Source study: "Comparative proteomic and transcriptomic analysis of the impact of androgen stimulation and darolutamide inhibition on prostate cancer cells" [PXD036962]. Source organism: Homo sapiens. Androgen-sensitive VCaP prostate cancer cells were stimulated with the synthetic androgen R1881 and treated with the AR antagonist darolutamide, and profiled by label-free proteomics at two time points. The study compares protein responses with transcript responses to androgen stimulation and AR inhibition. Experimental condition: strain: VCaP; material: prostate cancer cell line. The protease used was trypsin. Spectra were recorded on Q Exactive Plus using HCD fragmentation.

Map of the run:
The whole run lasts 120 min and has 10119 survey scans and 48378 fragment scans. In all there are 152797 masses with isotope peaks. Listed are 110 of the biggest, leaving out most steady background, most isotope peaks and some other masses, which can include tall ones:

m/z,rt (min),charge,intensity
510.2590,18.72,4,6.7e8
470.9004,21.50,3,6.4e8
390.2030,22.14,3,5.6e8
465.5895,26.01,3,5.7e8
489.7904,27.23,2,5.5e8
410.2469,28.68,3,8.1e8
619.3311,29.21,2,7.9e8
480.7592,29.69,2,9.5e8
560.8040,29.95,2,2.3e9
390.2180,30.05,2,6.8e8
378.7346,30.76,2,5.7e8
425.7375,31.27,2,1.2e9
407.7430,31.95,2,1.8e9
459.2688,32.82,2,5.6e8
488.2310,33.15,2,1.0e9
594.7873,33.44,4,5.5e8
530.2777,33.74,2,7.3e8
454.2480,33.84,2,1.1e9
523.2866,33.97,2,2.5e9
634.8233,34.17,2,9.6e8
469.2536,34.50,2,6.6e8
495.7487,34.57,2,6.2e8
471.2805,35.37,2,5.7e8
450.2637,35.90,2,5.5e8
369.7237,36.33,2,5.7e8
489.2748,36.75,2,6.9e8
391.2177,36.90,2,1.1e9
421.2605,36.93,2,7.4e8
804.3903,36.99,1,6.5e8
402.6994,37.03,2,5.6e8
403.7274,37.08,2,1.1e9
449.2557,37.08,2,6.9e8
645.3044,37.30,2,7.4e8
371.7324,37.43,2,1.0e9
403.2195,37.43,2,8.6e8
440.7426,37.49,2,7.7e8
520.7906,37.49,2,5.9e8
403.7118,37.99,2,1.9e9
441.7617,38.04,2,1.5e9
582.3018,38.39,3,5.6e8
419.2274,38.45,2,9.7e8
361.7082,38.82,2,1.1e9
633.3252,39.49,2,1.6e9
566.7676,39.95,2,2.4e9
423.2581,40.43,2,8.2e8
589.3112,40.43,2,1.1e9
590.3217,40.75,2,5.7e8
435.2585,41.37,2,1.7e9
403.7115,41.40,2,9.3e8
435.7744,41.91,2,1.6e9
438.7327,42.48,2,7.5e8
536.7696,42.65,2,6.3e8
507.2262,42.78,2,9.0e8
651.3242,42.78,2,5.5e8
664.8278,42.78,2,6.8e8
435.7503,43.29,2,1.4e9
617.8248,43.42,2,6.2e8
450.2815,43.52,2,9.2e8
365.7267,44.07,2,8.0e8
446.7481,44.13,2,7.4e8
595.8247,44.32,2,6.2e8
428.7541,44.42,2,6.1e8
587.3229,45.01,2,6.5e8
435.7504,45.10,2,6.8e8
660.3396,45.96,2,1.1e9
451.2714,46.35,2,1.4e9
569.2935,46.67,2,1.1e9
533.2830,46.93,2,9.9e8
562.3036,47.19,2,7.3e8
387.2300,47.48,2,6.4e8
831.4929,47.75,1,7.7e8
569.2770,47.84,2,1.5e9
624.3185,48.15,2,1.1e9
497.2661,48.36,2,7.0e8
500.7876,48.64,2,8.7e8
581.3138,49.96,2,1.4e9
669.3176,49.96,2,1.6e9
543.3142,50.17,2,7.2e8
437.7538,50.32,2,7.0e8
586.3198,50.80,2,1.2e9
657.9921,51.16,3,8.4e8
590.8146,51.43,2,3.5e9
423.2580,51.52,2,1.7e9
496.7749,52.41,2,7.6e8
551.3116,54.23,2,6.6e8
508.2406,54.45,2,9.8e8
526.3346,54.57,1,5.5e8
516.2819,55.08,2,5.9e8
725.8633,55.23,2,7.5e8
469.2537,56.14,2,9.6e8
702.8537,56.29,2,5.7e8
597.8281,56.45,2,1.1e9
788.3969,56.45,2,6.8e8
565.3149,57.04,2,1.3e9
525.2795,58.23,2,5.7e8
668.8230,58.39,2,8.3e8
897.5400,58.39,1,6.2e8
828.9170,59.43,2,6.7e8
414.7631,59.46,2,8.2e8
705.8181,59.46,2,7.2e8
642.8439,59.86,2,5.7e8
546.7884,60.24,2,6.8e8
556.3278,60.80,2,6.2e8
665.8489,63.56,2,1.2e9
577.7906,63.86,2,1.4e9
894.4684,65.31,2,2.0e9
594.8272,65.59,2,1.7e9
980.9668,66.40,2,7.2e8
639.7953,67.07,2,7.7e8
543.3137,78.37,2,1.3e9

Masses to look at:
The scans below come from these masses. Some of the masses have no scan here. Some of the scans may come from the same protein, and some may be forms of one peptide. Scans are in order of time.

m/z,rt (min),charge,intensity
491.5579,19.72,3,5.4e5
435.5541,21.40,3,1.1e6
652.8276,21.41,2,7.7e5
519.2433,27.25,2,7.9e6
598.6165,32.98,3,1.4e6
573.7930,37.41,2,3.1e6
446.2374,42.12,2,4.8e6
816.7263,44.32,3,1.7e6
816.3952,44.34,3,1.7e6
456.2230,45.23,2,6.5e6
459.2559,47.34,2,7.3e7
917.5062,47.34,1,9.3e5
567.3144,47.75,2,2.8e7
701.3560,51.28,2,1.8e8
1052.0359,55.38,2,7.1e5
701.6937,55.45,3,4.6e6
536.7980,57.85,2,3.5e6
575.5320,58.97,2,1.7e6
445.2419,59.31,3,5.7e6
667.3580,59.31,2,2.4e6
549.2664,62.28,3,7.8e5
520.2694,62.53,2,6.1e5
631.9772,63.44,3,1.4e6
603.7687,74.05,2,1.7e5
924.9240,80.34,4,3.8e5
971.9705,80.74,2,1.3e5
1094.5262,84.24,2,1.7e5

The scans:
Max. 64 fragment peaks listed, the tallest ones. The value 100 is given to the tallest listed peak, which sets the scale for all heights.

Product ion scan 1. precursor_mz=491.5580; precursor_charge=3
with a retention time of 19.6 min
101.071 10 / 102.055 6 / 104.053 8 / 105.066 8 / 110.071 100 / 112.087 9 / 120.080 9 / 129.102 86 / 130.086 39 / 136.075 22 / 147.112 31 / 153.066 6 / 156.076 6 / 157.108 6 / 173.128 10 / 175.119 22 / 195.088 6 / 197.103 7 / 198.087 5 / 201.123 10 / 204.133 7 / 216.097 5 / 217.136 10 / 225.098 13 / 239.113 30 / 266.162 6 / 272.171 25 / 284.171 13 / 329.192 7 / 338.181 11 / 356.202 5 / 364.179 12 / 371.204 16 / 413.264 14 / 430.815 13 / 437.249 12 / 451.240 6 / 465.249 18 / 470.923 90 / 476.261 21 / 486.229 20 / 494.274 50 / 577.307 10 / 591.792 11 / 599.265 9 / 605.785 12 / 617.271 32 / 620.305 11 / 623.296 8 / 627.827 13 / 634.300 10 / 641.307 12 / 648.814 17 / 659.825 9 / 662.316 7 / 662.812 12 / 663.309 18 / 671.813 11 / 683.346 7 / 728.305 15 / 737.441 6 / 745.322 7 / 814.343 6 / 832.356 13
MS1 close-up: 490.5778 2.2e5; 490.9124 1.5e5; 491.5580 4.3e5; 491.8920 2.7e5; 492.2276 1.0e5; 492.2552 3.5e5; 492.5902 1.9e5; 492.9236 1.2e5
Identified fragments: [(147.112, "y1 +K"), (284.171, "y2 +H"), (371.204, "y3 +S"), (486.229, "y4 +D"), (617.271, "y5 +M"), (745.322, "y6 +Q"), (832.356, "y7 +S"), (239.113, "b2 +HT"), (338.181, "b3 +V"), (437.249, "b4 +V"), (494.274, "b5 +G"), (641.307, "b6 +M(ox)"), (129.102, "y1-18"), (130.086, "y1-17"), (266.162, "y2-18"), (599.265, "y5-18"), (728.305, "y6-17"), (814.343, "y7-18"), (476.261, "b5-18"), (577.307, "b6-64"), (623.296, "b6-18"), (173.128, "int(TV-28)"), (197.103, "int(SH-28)"), (198.087, "int(SQ-18)"), (201.123, "int(TV)"), (216.097, "int(SQ)"), (225.098, "int(SH)"), (101.071, "immonium Q"), (104.053, "immonium M"), (110.071, "immonium H")]
Proposed peptide: HTVVGM(ox)SQMDSHK
How sure: high, 99%
Source protein: Zinc finger protein castor homolog 1 (CASZ1, Q86V15)

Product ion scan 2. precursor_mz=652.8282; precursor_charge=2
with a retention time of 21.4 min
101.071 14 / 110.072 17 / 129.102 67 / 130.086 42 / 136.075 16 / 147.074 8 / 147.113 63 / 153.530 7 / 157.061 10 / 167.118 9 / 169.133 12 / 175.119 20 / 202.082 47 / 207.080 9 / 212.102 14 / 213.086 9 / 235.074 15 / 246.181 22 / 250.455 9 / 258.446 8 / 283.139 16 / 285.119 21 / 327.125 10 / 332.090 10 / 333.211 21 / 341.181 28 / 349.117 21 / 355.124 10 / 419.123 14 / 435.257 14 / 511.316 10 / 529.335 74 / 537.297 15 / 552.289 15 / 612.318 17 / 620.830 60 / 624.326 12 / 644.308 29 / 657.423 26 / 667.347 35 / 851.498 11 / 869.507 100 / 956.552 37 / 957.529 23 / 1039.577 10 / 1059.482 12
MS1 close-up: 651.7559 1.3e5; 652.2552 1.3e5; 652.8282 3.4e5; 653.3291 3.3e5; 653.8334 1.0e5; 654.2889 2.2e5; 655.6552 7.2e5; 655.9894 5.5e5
Identified fragments: [(147.113, "y1 +K"), (246.181, "y2 +V"), (333.211, "y3 +S"), (529.335, "y5 +PV"), (657.423, "y6 +K"), (869.507, "y8 +PD"), (435.257, "y8^2"), (956.552, "y9 +S"), (552.289, "y10^2 +M(ox)"), (202.082, "b2 +SN"), (349.117, "b3 +M(ox)"), (1059.482, "b10"), (129.102, "y1-18"), (130.086, "y1-17"), (511.316, "y5-18"), (851.498, "y8-18"), (1039.577, "y10-64"), (285.119, "b3-64"), (332.090, "b3-17"), (419.123, "b4-17"), (620.830, "p-64^2"), (644.308, "p-17^2"), (207.080, "int(M(ox)S-28)"), (213.086, "int(PD)"), (235.074, "int(M(ox)S)"), (341.181, "int(PDK)")]
Proposed peptide: SNM(ox)SPDKPVSVK
How sure: high, 99%
Source protein: Isoform 6 of Sodium bicarbonate cotransporter 3 (SLC4A7, Q9Y6M7-6) (or a close relative)

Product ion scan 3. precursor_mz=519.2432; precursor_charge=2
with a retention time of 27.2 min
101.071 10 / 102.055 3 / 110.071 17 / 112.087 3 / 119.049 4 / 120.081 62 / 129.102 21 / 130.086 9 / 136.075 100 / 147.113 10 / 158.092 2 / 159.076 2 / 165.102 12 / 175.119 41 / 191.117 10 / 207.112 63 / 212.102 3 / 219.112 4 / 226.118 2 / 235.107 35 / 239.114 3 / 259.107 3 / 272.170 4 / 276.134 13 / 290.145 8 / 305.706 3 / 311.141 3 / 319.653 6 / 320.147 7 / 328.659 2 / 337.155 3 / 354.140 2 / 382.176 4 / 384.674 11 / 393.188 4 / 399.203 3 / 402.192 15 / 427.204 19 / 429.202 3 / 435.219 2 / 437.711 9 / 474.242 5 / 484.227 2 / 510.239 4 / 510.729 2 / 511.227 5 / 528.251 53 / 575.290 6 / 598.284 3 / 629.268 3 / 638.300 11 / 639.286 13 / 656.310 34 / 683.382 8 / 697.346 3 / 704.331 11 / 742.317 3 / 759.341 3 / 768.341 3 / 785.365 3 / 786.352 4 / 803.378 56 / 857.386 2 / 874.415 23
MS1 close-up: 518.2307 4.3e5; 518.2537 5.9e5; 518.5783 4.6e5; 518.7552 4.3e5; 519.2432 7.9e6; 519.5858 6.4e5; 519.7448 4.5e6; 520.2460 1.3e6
Identified fragments: [(175.119, "y1 +R"), (290.145, "y2 +D"), (427.204, "y3 +H"), (528.251, "y4 +T"), (656.310, "y5 +Q"), (328.659, "y5^2"), (803.378, "y6 +F"), (402.192, "y6^2"), (874.415, "y7 +A"), (437.711, "y7^2"), (235.107, "b2 +YA"), (382.176, "b3 +F"), (510.239, "b4 +Q"), (158.092, "y1-17"), (511.227, "y4-17"), (638.300, "y5-18"), (639.286, "y5-17"), (319.653, "y5-18^2"), (320.147, "y5-17^2"), (785.365, "y6-18"), (786.352, "y6-17"), (393.188, "y6-18^2"), (857.386, "y7-17"), (429.202, "y7-17^2"), (207.112, "a2"), (510.729, "p-17^2"), (191.117, "int(AF-28)"), (219.112, "int(AF)"), (239.114, "int(TH)"), (276.134, "int(FQ)"), (354.140, "int(THD)"), (101.071, "immonium Q"), (110.071, "immonium H"), (112.087, "immonium R-17"), (120.081, "immonium F"), (136.075, "immonium Y")]
Proposed peptide: YAFQTHDR
How sure: high, 99%
Source protein: RAC-beta serine/threonine-protein kinase (AKT2, P31751)

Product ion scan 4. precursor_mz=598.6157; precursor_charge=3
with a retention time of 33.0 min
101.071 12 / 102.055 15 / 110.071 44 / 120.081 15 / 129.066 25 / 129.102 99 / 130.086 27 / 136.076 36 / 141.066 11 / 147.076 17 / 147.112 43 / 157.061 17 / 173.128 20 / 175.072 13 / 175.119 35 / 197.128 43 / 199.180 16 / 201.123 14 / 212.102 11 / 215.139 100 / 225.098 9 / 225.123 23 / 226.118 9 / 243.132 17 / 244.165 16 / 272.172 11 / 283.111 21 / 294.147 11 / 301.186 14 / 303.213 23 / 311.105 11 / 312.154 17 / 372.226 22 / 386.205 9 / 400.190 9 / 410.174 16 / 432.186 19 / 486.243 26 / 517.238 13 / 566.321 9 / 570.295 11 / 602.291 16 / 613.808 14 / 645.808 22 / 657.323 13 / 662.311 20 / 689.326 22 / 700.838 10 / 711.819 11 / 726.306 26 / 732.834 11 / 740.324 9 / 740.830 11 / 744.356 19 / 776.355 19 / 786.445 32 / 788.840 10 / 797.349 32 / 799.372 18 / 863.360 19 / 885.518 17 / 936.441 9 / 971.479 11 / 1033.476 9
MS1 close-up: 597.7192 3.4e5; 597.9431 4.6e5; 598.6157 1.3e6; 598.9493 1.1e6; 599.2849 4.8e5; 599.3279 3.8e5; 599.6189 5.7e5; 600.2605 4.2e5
Identified fragments: [(147.112, "y1 +K"), (294.147, "y2 +M(ox)"), (726.306, "y7"), (863.360, "y8 +H"), (432.186, "y8^2"), (1033.476, "y10 +GL"), (517.238, "y10^2"), (602.291, "y12^2 +GL"), (645.808, "y13^2 +S"), (689.326, "y14^2 +S"), (732.834, "y15^2 +S"), (776.355, "y16^2 +S"), (243.132, "b2 +EL"), (129.102, "y1-18"), (130.086, "y1-17"), (662.311, "y7-64"), (799.372, "y8-64"), (400.190, "y8-64^2"), (570.295, "y12-64^2"), (613.808, "y13-64^2"), (657.323, "y14-64^2"), (700.838, "y15-64^2"), (744.356, "y16-64^2"), (225.123, "b2-18"), (312.154, "b3-18"), (102.055, "a1"), (215.139, "a2"), (110.071, "immonium H")]
Proposed peptide: ELSSSSGLGLHGSSSNM(ox)K
How sure: high, 99%
Source protein: [F-actin]-monooxygenase MICAL3 (MICAL3, Q7RTP6)

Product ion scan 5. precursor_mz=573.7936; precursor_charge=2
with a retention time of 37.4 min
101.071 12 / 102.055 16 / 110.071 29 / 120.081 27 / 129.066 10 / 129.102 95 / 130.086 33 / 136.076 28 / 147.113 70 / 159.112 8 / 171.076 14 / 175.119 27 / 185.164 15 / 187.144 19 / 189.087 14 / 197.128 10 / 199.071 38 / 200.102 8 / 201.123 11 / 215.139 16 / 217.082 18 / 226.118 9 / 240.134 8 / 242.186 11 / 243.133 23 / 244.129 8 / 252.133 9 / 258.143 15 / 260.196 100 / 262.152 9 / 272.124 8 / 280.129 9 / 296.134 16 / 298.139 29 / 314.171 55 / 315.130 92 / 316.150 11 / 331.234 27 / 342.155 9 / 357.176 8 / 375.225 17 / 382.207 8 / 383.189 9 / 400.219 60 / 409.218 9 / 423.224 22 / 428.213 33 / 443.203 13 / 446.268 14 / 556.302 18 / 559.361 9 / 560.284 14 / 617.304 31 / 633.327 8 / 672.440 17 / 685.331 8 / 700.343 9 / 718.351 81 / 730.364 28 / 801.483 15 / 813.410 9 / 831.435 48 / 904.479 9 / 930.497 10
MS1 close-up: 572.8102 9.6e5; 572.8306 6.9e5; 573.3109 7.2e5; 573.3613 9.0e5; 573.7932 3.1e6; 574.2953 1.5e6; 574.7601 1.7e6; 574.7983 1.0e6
Identified fragments: [(147.113, "y1 +K"), (423.224, "y3 +FE"), (560.284, "y4 +H"), (617.304, "y5 +G"), (718.351, "y6 +T"), (831.435, "y7 +I"), (930.497, "y8 +V"), (217.082, "b2 +ES"), (316.150, "b3 +V"), (129.102, "y1-18"), (130.086, "y1-17"), (258.143, "y2-18"), (700.343, "y6-18"), (199.071, "b2-18"), (298.139, "b3-18"), (102.055, "a1"), (189.087, "a2"), (296.134, "int(TGH)"), (342.155, "int(GHF)"), (409.218, "int(ITGH)"), (443.203, "int(TGHF)"), (110.071, "immonium H"), (120.081, "immonium F")]
Proposed peptide: ESVITGHFEK
How sure: high, 99%
Source protein: Serine/threonine-protein kinase LMTK2 (LMTK2, Q8IWU2)

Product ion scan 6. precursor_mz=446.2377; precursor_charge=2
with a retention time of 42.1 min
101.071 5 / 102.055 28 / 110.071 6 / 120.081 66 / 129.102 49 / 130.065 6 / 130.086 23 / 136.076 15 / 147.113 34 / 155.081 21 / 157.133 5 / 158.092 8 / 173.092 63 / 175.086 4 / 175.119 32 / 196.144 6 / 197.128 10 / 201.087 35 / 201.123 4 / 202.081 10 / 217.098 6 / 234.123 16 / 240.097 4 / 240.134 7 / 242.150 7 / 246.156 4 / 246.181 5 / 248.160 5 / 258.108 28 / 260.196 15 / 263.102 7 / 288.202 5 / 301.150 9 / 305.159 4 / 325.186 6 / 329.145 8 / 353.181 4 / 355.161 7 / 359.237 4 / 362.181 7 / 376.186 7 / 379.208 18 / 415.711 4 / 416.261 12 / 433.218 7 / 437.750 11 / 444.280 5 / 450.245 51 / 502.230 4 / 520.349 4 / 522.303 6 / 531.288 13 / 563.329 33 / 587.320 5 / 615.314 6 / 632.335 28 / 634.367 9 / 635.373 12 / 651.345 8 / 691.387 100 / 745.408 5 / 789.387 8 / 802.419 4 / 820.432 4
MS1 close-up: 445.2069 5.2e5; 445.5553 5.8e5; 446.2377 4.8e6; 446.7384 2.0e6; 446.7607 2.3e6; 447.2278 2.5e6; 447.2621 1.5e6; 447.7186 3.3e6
Identified fragments: [(175.119, "y1 +R"), (379.208, "y3 +GF"), (450.245, "y4 +A"), (563.329, "y5 +I"), (634.367, "y6 +A"), (691.387, "y7 +G"), (820.432, "y8 +E"), (201.087, "b2 +AE"), (258.108, "b3 +G"), (329.145, "b4 +A"), (158.092, "y1-17"), (305.159, "y2-17"), (362.181, "y3-17"), (433.218, "y4-17"), (802.419, "y8-18"), (240.097, "b3-18"), (173.092, "a2"), (301.150, "a4"), (242.150, "int(GAI)"), (102.055, "immonium E"), (120.081, "immonium F")]
Proposed peptide: AEGAIAGFR
How sure: high, 99%
Source protein: Epiplakin (EPPK1, P58107)

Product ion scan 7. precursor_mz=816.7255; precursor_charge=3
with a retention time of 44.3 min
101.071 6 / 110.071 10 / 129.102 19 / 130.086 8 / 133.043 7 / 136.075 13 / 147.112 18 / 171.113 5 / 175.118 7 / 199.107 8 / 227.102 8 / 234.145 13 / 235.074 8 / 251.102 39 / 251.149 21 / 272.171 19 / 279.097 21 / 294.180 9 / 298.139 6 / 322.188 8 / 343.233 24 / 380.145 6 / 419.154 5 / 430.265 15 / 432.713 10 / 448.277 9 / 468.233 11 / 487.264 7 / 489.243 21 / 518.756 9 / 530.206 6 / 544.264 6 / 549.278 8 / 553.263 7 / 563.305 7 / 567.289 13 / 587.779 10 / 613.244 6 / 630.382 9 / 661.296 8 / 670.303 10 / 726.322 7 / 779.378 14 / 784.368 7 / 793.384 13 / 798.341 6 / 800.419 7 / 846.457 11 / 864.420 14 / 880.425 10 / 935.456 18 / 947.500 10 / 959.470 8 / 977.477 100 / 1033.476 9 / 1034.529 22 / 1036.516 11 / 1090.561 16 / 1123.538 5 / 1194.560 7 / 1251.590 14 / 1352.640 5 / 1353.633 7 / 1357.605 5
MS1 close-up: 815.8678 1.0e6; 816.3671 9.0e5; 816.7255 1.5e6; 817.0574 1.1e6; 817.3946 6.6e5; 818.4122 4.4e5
Identified fragments: [(147.112, "y1 +K"), (234.145, "y2 +S"), (448.277, "y4 +TL"), (563.305, "y5 +D"), (779.378, "y7 +SE"), (880.425, "y8 +T"), (977.477, "y9 +P"), (489.243, "y9^2"), (1090.561, "y10 +L"), (251.149, "b2 +LH"), (322.188, "b3 +A"), (567.289, "b6 +GST"), (793.384, "b8 +PE"), (864.420, "b9 +A"), (432.713, "b9^2"), (935.456, "b10 +A"), (468.233, "b10^2"), (518.756, "b11^2 +T"), (1123.538, "b12 +S"), (1357.605, "b14 +SM(ox)"), (784.368, "b16^2 +LP"), (129.102, "y1-18"), (130.086, "y1-17"), (430.265, "y4-18"), (959.470, "y9-18"), (549.278, "b6-18"), (553.263, "b12-18^2"), (670.303, "b14-18^2"), (171.113, "int(TP-28)"), (199.107, "int(TP)"), (227.102, "int(PE)"), (235.074, "int(SM(ox))"), (298.139, "int(PEA)"), (530.206, "int(PTSED)"), (110.071, "immonium H")]
Proposed peptide: LHAGSTPEAATSSM(ox)LPTSEDTLSK via the M+1 peak
How sure: high, 99%
Source protein: Zinc finger protein castor homolog 1 (CASZ1, Q86V15)

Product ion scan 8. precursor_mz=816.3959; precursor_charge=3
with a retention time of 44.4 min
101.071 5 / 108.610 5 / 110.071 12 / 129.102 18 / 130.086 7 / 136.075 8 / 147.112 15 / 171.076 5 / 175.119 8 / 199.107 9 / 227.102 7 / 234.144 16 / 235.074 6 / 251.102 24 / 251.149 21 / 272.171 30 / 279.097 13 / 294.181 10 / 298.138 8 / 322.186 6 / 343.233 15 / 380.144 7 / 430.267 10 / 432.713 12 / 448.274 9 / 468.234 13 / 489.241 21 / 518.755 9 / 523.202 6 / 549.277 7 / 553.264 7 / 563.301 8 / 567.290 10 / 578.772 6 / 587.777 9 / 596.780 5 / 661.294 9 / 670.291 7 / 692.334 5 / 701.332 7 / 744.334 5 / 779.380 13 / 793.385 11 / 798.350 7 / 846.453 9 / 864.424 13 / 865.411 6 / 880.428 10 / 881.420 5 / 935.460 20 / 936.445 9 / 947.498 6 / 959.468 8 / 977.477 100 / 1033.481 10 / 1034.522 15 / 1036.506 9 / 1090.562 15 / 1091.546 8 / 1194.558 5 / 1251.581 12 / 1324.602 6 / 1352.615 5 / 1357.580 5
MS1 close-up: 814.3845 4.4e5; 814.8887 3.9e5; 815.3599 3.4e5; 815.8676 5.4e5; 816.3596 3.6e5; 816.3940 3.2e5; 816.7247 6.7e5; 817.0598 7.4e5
Identified fragments: [(147.112, "y1 +K"), (234.144, "y2 +S"), (448.274, "y4 +TL"), (563.301, "y5 +D"), (692.334, "y6 +E"), (779.380, "y7 +S"), (880.428, "y8 +T"), (977.477, "y9 +P"), (489.241, "y9^2"), (1090.562, "y10 +L"), (251.149, "b2 +LH"), (322.186, "b3 +A"), (567.290, "b6 +GST"), (793.385, "b8 +PE"), (864.424, "b9 +A"), (432.713, "b9^2"), (935.460, "b10 +A"), (468.234, "b10^2"), (1036.506, "b11 +T"), (518.755, "b11^2"), (129.102, "y1-18"), (130.086, "y1-17"), (430.267, "y4-18"), (959.468, "y9-18"), (549.277, "b6-18"), (553.264, "b12-18^2"), (596.780, "b13-18^2"), (670.291, "b14-18^2"), (199.107, "int(TP)"), (227.102, "int(PE)"), (235.074, "int(SM(ox))"), (298.138, "int(PEA)"), (110.071, "immonium H")]
Proposed peptide: LHAGSTPEAATSSM(ox)LPTSEDTLSK
How sure: high, 99%
Source protein: Zinc finger protein castor homolog 1 (CASZ1, Q86V15)
Probably co-isolated: DYTGC(cam)STSESLSPVK (2+), giving b2 279.097, y3 343.233, b3 380.144, y8 846.453, y9 947.498, y11 1194.558, y12 1251.581

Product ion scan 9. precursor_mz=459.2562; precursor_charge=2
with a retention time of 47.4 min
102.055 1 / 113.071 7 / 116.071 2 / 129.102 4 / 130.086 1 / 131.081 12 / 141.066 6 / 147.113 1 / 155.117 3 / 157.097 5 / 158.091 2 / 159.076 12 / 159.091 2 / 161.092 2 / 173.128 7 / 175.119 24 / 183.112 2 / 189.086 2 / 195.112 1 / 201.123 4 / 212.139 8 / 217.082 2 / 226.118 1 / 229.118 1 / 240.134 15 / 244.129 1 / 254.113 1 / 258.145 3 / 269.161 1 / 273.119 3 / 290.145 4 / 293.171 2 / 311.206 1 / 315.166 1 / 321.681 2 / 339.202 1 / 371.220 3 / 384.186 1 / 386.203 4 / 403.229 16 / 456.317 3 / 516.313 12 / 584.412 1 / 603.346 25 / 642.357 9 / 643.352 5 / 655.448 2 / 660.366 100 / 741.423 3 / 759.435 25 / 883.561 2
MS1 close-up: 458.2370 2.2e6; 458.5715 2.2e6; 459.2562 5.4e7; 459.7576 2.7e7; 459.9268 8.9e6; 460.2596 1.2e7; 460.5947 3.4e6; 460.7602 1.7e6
Identified fragments: [(175.119, "y1 +R"), (290.145, "y2 +D"), (403.229, "y3 +L"), (516.313, "y4 +I"), (603.346, "y5 +S"), (660.366, "y6 +G"), (759.435, "y7 +V"), (159.076, "b2 +GT"), (258.145, "b3 +V"), (315.166, "b4 +G"), (158.091, "y1-17"), (273.119, "y2-17"), (386.203, "y3-17"), (293.171, "y5-18^2"), (642.357, "y6-18"), (321.681, "y6-18^2"), (741.423, "y7-18"), (371.220, "y7-18^2"), (141.066, "b2-18"), (240.134, "b3-18"), (384.186, "b5-18"), (131.081, "a2"), (129.102, "int(VG-28)"), (157.097, "int(VG)"), (173.128, "int(TV-28)"), (183.112, "int(TV-18)"), (201.123, "int(TV)"), (226.118, "int(VGS-18)"), (229.118, "int(LD)"), (244.129, "int(VGS)")]
Proposed peptide: GTVGSILDR
How sure: high, 99%
Source protein: ATP-binding cassette sub-family E member 1 (ABCE1, P61221)

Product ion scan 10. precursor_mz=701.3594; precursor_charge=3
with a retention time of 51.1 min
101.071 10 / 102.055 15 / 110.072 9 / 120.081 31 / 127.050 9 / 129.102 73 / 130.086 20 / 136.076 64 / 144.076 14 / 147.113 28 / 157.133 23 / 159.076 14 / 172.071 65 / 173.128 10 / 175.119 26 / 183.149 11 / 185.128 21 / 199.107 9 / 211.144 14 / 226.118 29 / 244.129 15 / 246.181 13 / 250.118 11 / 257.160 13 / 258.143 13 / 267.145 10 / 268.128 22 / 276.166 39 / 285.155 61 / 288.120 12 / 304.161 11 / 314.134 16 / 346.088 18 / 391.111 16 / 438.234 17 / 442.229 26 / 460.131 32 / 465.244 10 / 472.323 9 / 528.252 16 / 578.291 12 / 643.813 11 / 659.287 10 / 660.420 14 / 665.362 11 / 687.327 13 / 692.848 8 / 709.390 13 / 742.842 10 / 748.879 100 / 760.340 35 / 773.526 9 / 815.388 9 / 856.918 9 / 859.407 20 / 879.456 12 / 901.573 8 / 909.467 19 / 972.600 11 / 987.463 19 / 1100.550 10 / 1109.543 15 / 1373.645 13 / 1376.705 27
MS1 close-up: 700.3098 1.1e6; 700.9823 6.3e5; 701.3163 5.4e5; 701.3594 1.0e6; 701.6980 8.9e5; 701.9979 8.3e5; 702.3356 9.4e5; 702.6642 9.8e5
Identified fragments: [(147.113, "y1 +K"), (438.234, "y3 +YQ"), (276.166, "y4^2 +I"), (665.362, "y5 +N"), (879.456, "y7 +DV"), (1109.543, "y9 +TE"), (1376.705, "y12 +PAV"), (909.467, "y16^2"), (172.071, "b2 +NG"), (285.155, "b3 +L"), (129.102, "y1-18"), (130.086, "y1-17"), (258.143, "y2-17"), (267.145, "b3-18"), (268.128, "b3-17"), (465.244, "b5-18"), (144.076, "a2"), (257.160, "a3"), (314.134, "int(PTD)"), (442.229, "int(PTDK)"), (101.071, "immonium Q"), (102.055, "immonium E"), (136.076, "immonium Y")]
Proposed peptide: NGLPTDKPAVTEDVNIYQK
How sure: fairly high, 90%
Source protein: Zinc finger protein castor homolog 1 (CASZ1, Q86V15)

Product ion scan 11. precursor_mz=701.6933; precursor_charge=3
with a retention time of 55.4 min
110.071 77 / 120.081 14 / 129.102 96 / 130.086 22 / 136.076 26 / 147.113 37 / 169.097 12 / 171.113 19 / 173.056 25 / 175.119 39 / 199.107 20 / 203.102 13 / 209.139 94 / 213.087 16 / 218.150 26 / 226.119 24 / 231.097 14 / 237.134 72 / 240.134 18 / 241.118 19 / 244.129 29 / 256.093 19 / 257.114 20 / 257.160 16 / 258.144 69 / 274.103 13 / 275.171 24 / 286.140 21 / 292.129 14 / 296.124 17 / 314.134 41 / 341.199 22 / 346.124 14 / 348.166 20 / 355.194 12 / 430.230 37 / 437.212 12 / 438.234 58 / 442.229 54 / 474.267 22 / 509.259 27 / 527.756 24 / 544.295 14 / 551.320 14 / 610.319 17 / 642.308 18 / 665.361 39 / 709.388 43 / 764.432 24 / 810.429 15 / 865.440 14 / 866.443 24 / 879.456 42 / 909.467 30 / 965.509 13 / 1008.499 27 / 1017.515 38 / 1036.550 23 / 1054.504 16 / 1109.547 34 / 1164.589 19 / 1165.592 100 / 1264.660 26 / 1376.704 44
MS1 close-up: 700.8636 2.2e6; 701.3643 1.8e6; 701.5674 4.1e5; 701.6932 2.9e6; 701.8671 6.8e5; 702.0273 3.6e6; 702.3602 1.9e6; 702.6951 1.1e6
Against scan 10, the neutral mass is about 1.00 Da heavier. Recurring here: that scan's y1, y3, y5, y7, y9, y12 and y16^2.
Identified fragments: [(147.113, "y1 +K"), (275.171, "y2 +Q"), (438.234, "y3 +Y"), (551.320, "y4 +I"), (665.361, "y5 +N"), (764.432, "y6 +V"), (879.456, "y7 +D"), (1008.499, "y8 +E"), (1109.547, "y9 +T"), (1376.704, "y12 +PAV"), (909.467, "y16^2"), (173.056, "b2 +N(deam)G"), (286.140, "b3 +L"), (129.102, "y1-18"), (130.086, "y1-17"), (257.160, "y2-18"), (258.144, "a3"), (296.124, "int(PTD-18)"), (314.134, "int(PTD)"), (346.124, "int(TED)"), (442.229, "int(PTDK)"), (610.319, "int(PTDKPA)"), (136.076, "immonium Y")]
Proposed peptide: N(deam)GLPTDKPAVTEDVNIYQK
How sure: fairly high, 95%
Source protein: Zinc finger protein castor homolog 1 (CASZ1, Q86V15)

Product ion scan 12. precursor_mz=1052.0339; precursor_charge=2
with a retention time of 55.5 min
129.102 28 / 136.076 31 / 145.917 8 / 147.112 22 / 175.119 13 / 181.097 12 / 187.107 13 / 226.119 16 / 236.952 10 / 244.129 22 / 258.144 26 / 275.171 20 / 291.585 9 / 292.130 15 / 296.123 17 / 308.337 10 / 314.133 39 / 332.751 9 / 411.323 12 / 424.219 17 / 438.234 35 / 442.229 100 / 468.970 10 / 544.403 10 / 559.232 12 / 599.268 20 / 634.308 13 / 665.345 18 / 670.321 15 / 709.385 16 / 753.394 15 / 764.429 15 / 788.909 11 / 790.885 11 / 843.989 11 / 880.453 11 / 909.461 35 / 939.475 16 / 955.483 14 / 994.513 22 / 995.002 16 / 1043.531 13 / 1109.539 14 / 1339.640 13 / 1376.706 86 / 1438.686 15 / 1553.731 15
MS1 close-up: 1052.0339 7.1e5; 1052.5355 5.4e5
The same neutral mass as scan 11, in a different charge state and at about the same time. Shared peaks include scan 11's y1, y2, y3, y6, y9, y12 and y16^2.
Identified fragments: [(147.112, "y1 +K"), (275.171, "y2 +Q"), (438.234, "y3 +Y"), (764.429, "y6 +VNI"), (1109.539, "y9 +TED"), (1376.706, "y12 +PAV"), (909.461, "y16^2"), (599.268, "b6"), (994.513, "b10"), (1339.640, "b13 +TED"), (670.321, "b13^2"), (1438.686, "b14 +V"), (129.102, "y1-18"), (258.144, "a3"), (1043.531, "p-17^2"), (244.129, "int(DK)"), (292.130, "int(YQ)"), (296.123, "int(PTD-18)"), (314.133, "int(PTD)"), (442.229, "int(PTDK)"), (136.076, "immonium Y")]
Proposed peptide: N(deam)GLPTDKPAVTEDVNIYQK
How sure: fairly high, 90%
Source protein: Zinc finger protein castor homolog 1 (CASZ1, Q86V15)

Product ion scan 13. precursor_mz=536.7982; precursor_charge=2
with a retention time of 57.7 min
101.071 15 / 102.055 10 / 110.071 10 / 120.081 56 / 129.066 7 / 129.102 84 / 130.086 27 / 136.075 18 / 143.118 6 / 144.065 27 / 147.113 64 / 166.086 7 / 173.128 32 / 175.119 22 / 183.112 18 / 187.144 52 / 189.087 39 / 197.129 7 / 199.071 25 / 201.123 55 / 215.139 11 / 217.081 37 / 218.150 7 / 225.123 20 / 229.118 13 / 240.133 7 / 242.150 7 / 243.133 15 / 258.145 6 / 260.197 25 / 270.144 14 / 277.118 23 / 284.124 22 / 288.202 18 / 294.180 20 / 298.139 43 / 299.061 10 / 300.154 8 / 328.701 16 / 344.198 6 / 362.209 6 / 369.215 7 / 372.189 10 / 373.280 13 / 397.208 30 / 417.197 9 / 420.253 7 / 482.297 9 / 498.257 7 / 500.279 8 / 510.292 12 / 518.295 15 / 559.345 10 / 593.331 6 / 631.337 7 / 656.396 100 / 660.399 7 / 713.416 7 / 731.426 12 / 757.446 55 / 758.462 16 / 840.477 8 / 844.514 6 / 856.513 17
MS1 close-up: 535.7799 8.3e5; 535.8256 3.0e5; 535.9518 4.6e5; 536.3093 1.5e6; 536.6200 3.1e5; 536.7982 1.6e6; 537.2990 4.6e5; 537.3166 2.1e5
Identified fragments: [(147.113, "y1 +K"), (260.197, "y2 +L"), (373.280, "y3 +L"), (559.345, "y5 +GE"), (656.396, "y6 +P"), (328.701, "y6^2"), (757.446, "y7 +T"), (856.513, "y8 +V"), (217.081, "b2 +DT"), (417.197, "b4 +VT"), (129.102, "y1-18"), (130.086, "y1-17"), (199.071, "b2-18"), (298.139, "b3-18"), (189.087, "a2"), (284.124, "int(PGE)"), (300.154, "int(GEL)"), (397.208, "int(PGEL)"), (510.292, "int(PGELL)"), (102.055, "immonium E")]
Proposed peptide: DTVTPGELLK
How sure: high, 99%
Source protein: Epiplakin (EPPK1, P58107)

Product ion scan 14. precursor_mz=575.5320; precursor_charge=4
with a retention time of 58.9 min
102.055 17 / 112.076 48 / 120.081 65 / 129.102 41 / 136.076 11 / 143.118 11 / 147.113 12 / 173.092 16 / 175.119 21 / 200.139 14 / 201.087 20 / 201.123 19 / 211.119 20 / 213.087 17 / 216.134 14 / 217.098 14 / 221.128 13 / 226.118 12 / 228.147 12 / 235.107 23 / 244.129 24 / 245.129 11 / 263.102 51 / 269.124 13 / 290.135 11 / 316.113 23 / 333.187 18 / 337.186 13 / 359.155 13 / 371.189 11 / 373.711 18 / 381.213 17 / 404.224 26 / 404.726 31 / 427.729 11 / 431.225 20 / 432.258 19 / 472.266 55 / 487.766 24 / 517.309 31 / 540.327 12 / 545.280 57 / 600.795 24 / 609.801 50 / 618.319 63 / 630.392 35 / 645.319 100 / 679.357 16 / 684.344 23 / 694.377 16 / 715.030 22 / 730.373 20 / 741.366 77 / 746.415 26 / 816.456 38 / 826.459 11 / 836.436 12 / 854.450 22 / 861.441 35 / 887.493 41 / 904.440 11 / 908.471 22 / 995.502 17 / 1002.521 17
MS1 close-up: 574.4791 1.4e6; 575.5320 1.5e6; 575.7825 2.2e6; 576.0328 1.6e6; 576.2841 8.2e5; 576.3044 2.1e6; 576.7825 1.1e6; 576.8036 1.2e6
Identified fragments: none made
Proposed peptide: no peptide assigned

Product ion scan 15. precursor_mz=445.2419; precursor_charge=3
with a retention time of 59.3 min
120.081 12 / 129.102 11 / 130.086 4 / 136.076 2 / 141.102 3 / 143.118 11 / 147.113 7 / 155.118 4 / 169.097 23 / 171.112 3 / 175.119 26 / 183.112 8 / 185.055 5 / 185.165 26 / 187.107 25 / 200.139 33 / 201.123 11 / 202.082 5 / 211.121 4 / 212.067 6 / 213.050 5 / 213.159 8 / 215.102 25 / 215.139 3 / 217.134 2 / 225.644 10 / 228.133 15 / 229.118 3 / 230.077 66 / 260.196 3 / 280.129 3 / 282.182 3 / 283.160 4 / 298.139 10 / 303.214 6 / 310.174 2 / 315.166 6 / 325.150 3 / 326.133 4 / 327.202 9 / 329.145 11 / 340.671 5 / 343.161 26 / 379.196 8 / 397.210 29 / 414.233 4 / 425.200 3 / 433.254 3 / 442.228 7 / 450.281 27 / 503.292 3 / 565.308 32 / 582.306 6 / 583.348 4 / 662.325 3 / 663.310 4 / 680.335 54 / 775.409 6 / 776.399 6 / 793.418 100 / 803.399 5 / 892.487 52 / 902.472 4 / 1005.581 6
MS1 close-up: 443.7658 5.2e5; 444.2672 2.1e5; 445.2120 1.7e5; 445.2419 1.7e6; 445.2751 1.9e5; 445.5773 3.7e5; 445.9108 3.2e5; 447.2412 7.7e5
Identified fragments: [(175.119, "y1 +R"), (303.214, "y2 +K"), (450.281, "y3 +F"), (225.644, "y3^2"), (565.308, "y4 +D"), (283.160, "y4^2"), (680.335, "y5 +D"), (340.671, "y5^2"), (793.418, "y6 +L"), (397.210, "y6^2"), (892.487, "y7 +V"), (503.292, "y8^2 +L"), (215.102, "b2 +VD"), (329.145, "b3 +N"), (442.228, "b4 +L"), (433.254, "y3-17"), (217.134, "y3-17^2"), (662.325, "y5-18"), (663.310, "y5-17"), (775.409, "y6-18"), (776.399, "y6-17"), (425.200, "b4-17"), (187.107, "a2"), (414.233, "a4"), (185.165, "int(LV-28)"), (200.139, "int(NL-28)"), (201.123, "int(LD-28)"), (202.082, "int(DN-28)"), (213.159, "int(LV)"), (228.133, "int(NL)"), (229.118, "int(LD)"), (230.077, "int(DN)"), (327.202, "int(NLV)"), (343.161, "int(DNL)"), (120.081, "immonium F")]
Proposed peptide: VDNLVLDDFKR
How sure: high, 99%
Source protein: Zinc finger protein castor homolog 1 (CASZ1, Q86V15)

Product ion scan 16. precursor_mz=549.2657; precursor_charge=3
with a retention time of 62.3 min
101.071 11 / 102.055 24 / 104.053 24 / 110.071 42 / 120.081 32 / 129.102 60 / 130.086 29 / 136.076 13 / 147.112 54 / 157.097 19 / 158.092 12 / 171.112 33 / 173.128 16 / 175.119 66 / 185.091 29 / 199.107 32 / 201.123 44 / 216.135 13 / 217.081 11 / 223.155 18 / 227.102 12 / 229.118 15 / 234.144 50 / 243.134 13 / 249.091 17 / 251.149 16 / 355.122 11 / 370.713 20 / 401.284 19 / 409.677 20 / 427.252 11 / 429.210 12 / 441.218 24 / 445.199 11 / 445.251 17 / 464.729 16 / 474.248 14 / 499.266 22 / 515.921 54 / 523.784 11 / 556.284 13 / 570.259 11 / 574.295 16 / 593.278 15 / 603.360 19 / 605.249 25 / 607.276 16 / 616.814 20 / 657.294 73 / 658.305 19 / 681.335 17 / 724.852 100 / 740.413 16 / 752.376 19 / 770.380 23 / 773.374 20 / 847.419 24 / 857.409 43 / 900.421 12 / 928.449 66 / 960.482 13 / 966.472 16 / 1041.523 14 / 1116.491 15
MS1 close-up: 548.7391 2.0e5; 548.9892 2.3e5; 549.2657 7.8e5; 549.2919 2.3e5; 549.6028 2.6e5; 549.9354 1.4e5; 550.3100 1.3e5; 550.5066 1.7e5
Identified fragments: [(175.119, "y1 +R"), (441.218, "y3 +HE"), (570.259, "y4 +E"), (657.294, "y5 +S"), (770.380, "y6 +L"), (857.409, "y7 +S"), (429.210, "y7^2"), (928.449, "y8 +A"), (464.729, "y8^2"), (1041.523, "y9 +L"), (249.091, "b2 +M(ox)T"), (605.249, "b5 +ENL"), (158.092, "y1-17"), (752.376, "y6-18"), (185.091, "b2-64"), (102.055, "immonium E"), (104.053, "immonium M"), (110.071, "immonium H")]
Proposed peptide: M(ox)TENLLASLSEHER
How sure: high, 99%
Source protein: GATOR1 complex protein NPRL3 (NPRL3, Q12980)

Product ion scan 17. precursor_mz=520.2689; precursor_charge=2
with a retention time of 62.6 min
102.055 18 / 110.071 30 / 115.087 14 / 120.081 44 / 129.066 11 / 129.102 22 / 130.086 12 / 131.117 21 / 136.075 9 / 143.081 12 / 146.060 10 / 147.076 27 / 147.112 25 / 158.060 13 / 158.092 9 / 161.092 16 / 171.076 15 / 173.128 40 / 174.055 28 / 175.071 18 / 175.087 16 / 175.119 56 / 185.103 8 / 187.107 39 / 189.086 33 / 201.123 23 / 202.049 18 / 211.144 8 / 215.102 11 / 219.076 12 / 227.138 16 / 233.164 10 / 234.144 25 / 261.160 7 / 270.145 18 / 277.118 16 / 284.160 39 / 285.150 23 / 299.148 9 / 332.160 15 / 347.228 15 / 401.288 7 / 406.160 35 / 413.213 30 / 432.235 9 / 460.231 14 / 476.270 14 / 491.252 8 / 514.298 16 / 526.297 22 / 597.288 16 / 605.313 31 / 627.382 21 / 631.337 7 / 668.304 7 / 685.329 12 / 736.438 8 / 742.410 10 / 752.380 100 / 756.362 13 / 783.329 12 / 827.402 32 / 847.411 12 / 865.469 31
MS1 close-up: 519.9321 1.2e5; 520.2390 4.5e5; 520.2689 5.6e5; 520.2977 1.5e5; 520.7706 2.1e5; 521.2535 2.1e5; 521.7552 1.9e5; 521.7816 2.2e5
Identified fragments: [(147.112, "y1 +K"), (234.144, "y2 +S"), (347.228, "y3 +I"), (476.270, "y4 +E"), (605.313, "y5 +E"), (752.380, "y6 +F"), (865.469, "y7 +I"), (175.071, "b2 +SS"), (129.102, "y1-18"), (130.086, "y1-17"), (270.145, "b3-18"), (147.076, "a2"), (406.160, "int(FEE)"), (102.055, "immonium E"), (120.081, "immonium F")]
Proposed peptide: SSIFEEISK
How sure: high, 99%
Source protein: Spatacsin (SPG11, Q96JI7)

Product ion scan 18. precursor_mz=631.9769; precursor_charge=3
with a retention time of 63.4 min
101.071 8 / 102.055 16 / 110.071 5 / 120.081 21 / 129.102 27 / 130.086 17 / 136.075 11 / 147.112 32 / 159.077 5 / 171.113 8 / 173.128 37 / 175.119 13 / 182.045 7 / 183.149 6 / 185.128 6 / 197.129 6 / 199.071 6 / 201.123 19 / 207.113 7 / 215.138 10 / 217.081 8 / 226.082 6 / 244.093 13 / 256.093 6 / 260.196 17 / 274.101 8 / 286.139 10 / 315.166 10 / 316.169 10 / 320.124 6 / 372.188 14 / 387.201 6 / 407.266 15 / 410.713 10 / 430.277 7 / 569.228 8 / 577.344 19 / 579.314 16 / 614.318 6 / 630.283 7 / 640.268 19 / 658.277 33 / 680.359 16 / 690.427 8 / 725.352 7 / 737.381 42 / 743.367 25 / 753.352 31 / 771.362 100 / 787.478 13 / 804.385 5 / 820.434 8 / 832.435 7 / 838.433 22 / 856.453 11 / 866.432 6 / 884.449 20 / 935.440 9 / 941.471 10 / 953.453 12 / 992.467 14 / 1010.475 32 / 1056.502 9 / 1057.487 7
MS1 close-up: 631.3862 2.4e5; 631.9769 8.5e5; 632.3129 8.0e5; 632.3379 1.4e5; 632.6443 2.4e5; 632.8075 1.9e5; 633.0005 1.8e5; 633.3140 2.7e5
Identified fragments: [(147.112, "y1 +K"), (260.196, "y2 +L"), (407.266, "y3 +F"), (579.314, "y5 +GD"), (680.359, "y6 +T"), (737.381, "y7 +G"), (838.433, "y8 +T"), (953.453, "y9 +D"), (1010.475, "y10 +G"), (658.277, "b6"), (771.362, "b7 +L"), (884.449, "b8 +L"), (941.471, "b9 +G"), (1056.502, "b10 +D"), (129.102, "y1-18"), (130.086, "y1-17"), (410.713, "y8-18^2"), (935.440, "y9-18"), (992.467, "y10-18"), (569.228, "b5-18"), (640.268, "b6-18"), (753.352, "b7-18"), (866.432, "b8-18"), (102.055, "a1"), (159.077, "a2"), (274.101, "a3"), (630.283, "a6"), (743.367, "a7"), (856.453, "a8"), (171.113, "int(LG)"), (185.128, "int(AL)"), (199.071, "int(DT-18)"), (217.081, "int(DT)"), (286.139, "int(LGD)"), (320.124, "int(GDF)"), (120.081, "immonium F")]
Proposed peptide: EGDREALLGDTGTGDFLK
How sure: high, 99%
Source protein: Acetyl-coenzyme A transporter 1 (SLC33A1, O00400)

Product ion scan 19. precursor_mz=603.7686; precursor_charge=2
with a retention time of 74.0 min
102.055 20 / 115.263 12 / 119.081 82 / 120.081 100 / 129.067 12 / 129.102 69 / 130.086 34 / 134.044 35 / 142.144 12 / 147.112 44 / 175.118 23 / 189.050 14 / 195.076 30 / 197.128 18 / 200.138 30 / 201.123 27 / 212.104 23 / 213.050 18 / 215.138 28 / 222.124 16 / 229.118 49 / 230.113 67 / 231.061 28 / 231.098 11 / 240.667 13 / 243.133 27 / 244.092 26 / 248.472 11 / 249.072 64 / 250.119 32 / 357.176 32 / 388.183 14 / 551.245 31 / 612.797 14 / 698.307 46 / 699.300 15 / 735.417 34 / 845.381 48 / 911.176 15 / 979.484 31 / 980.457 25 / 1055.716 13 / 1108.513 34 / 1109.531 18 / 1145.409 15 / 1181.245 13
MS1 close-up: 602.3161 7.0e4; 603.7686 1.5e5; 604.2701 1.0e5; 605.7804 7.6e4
Identified fragments: [(134.044, "y1 +D"), (249.072, "y2 +D"), (388.183, "b4"), (551.245, "b5 +Y"), (698.307, "b6 +F"), (845.381, "b7 +F"), (231.061, "y2-18"), (120.081, "immonium F")]
Proposed peptide: KSGN(deam)YFFLDD
How sure: fairly high, 95%
Source protein: ATP-binding cassette sub-family E member 1 (ABCE1, P61221)

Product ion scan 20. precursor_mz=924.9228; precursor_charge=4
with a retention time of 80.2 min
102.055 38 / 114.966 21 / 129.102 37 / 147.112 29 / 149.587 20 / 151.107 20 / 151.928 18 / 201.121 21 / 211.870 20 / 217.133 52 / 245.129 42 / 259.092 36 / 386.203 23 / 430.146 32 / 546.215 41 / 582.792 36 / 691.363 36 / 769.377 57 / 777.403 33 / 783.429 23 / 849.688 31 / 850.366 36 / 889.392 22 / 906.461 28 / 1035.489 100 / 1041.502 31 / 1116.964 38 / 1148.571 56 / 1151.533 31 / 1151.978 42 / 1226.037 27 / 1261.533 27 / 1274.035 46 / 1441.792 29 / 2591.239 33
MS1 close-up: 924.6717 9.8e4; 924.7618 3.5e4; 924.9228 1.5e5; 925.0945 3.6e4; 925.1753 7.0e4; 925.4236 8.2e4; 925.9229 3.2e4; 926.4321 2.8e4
Identified fragments: [(147.112, "y1 +K"), (691.363, "y6"), (582.792, "y10^2"), (1151.978, "y20^2"), (1274.035, "y22^2 +PF"), (849.688, "y22^3"), (777.403, "b7"), (906.461, "b8 +E"), (1035.489, "b9 +E"), (1148.571, "b10 +I"), (129.102, "y1-18"), (386.203, "y3-18"), (546.215, "int(PFADD)"), (102.055, "immonium E")]
Proposed peptide: KSFVESVEEIPFADDVEDTYDDKTEDSSLQEK via the M+2 peak
How sure: fairly high, 90%
Source protein: [F-actin]-monooxygenase MICAL3 (MICAL3, Q7RTP6)

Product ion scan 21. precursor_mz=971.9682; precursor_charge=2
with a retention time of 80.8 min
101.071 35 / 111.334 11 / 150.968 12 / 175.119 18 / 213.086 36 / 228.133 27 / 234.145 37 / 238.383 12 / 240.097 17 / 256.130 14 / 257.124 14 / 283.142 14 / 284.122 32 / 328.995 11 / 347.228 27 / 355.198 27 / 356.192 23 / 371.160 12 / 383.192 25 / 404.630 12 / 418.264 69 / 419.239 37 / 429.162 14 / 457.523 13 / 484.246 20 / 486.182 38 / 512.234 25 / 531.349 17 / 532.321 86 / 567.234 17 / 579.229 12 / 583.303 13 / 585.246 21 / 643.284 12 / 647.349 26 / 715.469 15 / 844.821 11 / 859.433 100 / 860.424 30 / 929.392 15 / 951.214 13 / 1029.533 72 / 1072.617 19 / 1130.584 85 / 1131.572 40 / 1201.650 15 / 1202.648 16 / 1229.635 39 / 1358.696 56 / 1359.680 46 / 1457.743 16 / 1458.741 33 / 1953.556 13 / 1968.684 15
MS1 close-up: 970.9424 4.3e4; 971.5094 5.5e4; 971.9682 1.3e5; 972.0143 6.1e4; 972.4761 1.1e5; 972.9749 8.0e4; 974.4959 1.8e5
Identified fragments: [(175.119, "y1 +R"), (419.239, "y3 +PF"), (532.321, "y4 +I"), (647.349, "y5 +D"), (859.433, "y7 +PD"), (1029.533, "y9 +GL"), (1130.584, "y10 +T"), (1229.635, "y11 +V"), (1358.696, "y12 +E"), (1457.743, "y13 +V"), (486.182, "b5"), (585.246, "b6 +V"), (567.234, "b6-18"), (213.086, "int(PD)"), (284.122, "int(PDA)"), (383.192, "int(PDAV)"), (512.234, "int(PDAVE)")]
Proposed peptide: DSPDAVEVTGLPDDIPFR
How sure: fairly high, 90%
Source protein: General transcription factor II-I repeat domain-containing protein 1 (GTF2IRD1, Q9UHL9)

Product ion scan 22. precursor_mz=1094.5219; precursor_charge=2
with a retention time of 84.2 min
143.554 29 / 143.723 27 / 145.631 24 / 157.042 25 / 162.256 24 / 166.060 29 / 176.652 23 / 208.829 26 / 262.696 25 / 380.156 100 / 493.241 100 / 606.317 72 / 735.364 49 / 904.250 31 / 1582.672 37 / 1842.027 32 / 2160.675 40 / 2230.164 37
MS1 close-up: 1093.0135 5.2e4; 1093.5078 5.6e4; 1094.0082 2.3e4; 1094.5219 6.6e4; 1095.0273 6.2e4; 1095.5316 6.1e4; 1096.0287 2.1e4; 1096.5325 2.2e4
Identified fragments: [(166.060, "b1 +(fo)-H"), (380.156, "b3 +VD"), (493.241, "b4 +L"), (606.317, "b5 +L"), (735.364, "b6 +E")]
Proposed peptide: (fo)-HVDLLEVAQETDGFSGSDLK
How sure: low, 40%
Other possibilities: none of these (low, 60%)
Source protein: Outer mitochondrial transmembrane helix translocase (ATAD1, Q8NBU5), if the peptide is right

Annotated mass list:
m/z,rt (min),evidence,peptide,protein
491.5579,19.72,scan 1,HTVVGM(ox)SQMDSHK,CASZ1
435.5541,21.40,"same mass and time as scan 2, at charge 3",SNM(ox)SPDKPVSVK,SLC4A7 (or a close relative)
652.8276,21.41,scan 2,SNM(ox)SPDKPVSVK,SLC4A7 (or a close relative)
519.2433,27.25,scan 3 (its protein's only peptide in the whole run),YAFQTHDR,AKT2 (rests on one peptide)
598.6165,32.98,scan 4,ELSSSSGLGLHGSSSNM(ox)K,MICAL3
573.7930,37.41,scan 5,ESVITGHFEK,LMTK2
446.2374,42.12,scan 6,AEGAIAGFR,EPPK1
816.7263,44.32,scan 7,LHAGSTPEAATSSM(ox)LPTSEDTLSK via the M+1 peak,CASZ1
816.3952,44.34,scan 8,LHAGSTPEAATSSM(ox)LPTSEDTLSK,CASZ1
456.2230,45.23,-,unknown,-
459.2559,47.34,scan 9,GTVGSILDR,ABCE1
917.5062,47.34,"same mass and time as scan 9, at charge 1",GTVGSILDR,ABCE1
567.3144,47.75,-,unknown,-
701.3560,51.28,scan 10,NGLPTDKPAVTEDVNIYQK,CASZ1
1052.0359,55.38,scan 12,N(deam)GLPTDKPAVTEDVNIYQK,CASZ1
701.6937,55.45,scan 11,N(deam)GLPTDKPAVTEDVNIYQK,CASZ1
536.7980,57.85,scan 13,DTVTPGELLK,EPPK1
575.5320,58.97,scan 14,unknown,-
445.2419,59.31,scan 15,VDNLVLDDFKR,CASZ1
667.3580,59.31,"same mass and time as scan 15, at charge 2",VDNLVLDDFKR,CASZ1
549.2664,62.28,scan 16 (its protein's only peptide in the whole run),M(ox)TENLLASLSEHER,NPRL3 (rests on one peptide)
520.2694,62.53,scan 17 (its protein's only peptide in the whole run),SSIFEEISK,SPG11 (rests on one peptide)
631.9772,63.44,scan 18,EGDREALLGDTGTGDFLK,SLC33A1
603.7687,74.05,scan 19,KSGN(deam)YFFLDD,ABCE1
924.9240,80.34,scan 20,KSFVESVEEIPFADDVEDTYDDKTEDSSLQEK via the M+2 peak,MICAL3
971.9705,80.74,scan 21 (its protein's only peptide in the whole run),DSPDAVEVTGLPDDIPFR,GTF2IRD1 (rests on one peptide)
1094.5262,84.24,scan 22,(fo)-HVDLLEVAQETDGFSGSDLK (only a guess),"ATAD1, if the peptide is right"

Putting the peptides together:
- Scans 1, 7, 8, 10, 11, 12 and 15: 4 peptides of Zinc finger protein castor homolog 1 (CASZ1, Q86V15). These scans cover residues 209-232, 448-466, 1484-1494 and 1580-1592 of its 1759 residues.
- Scans 4 and 20: 2 peptides of [F-actin]-monooxygenase MICAL3 (MICAL3, Q7RTP6). These scans cover residues 1421-1438 and 1511-1542 of its 2002 residues.
- Scans 6 and 13: 2 peptides of Epiplakin (EPPK1, P58107). These scans cover residues 565-574 and 1004-1012 of its 5088 residues.
- Scans 9 and 19: 2 peptides of ATP-binding cassette sub-family E member 1 (ABCE1, P61221). These scans cover residues 182-190 and 590-599 of its 599 residues.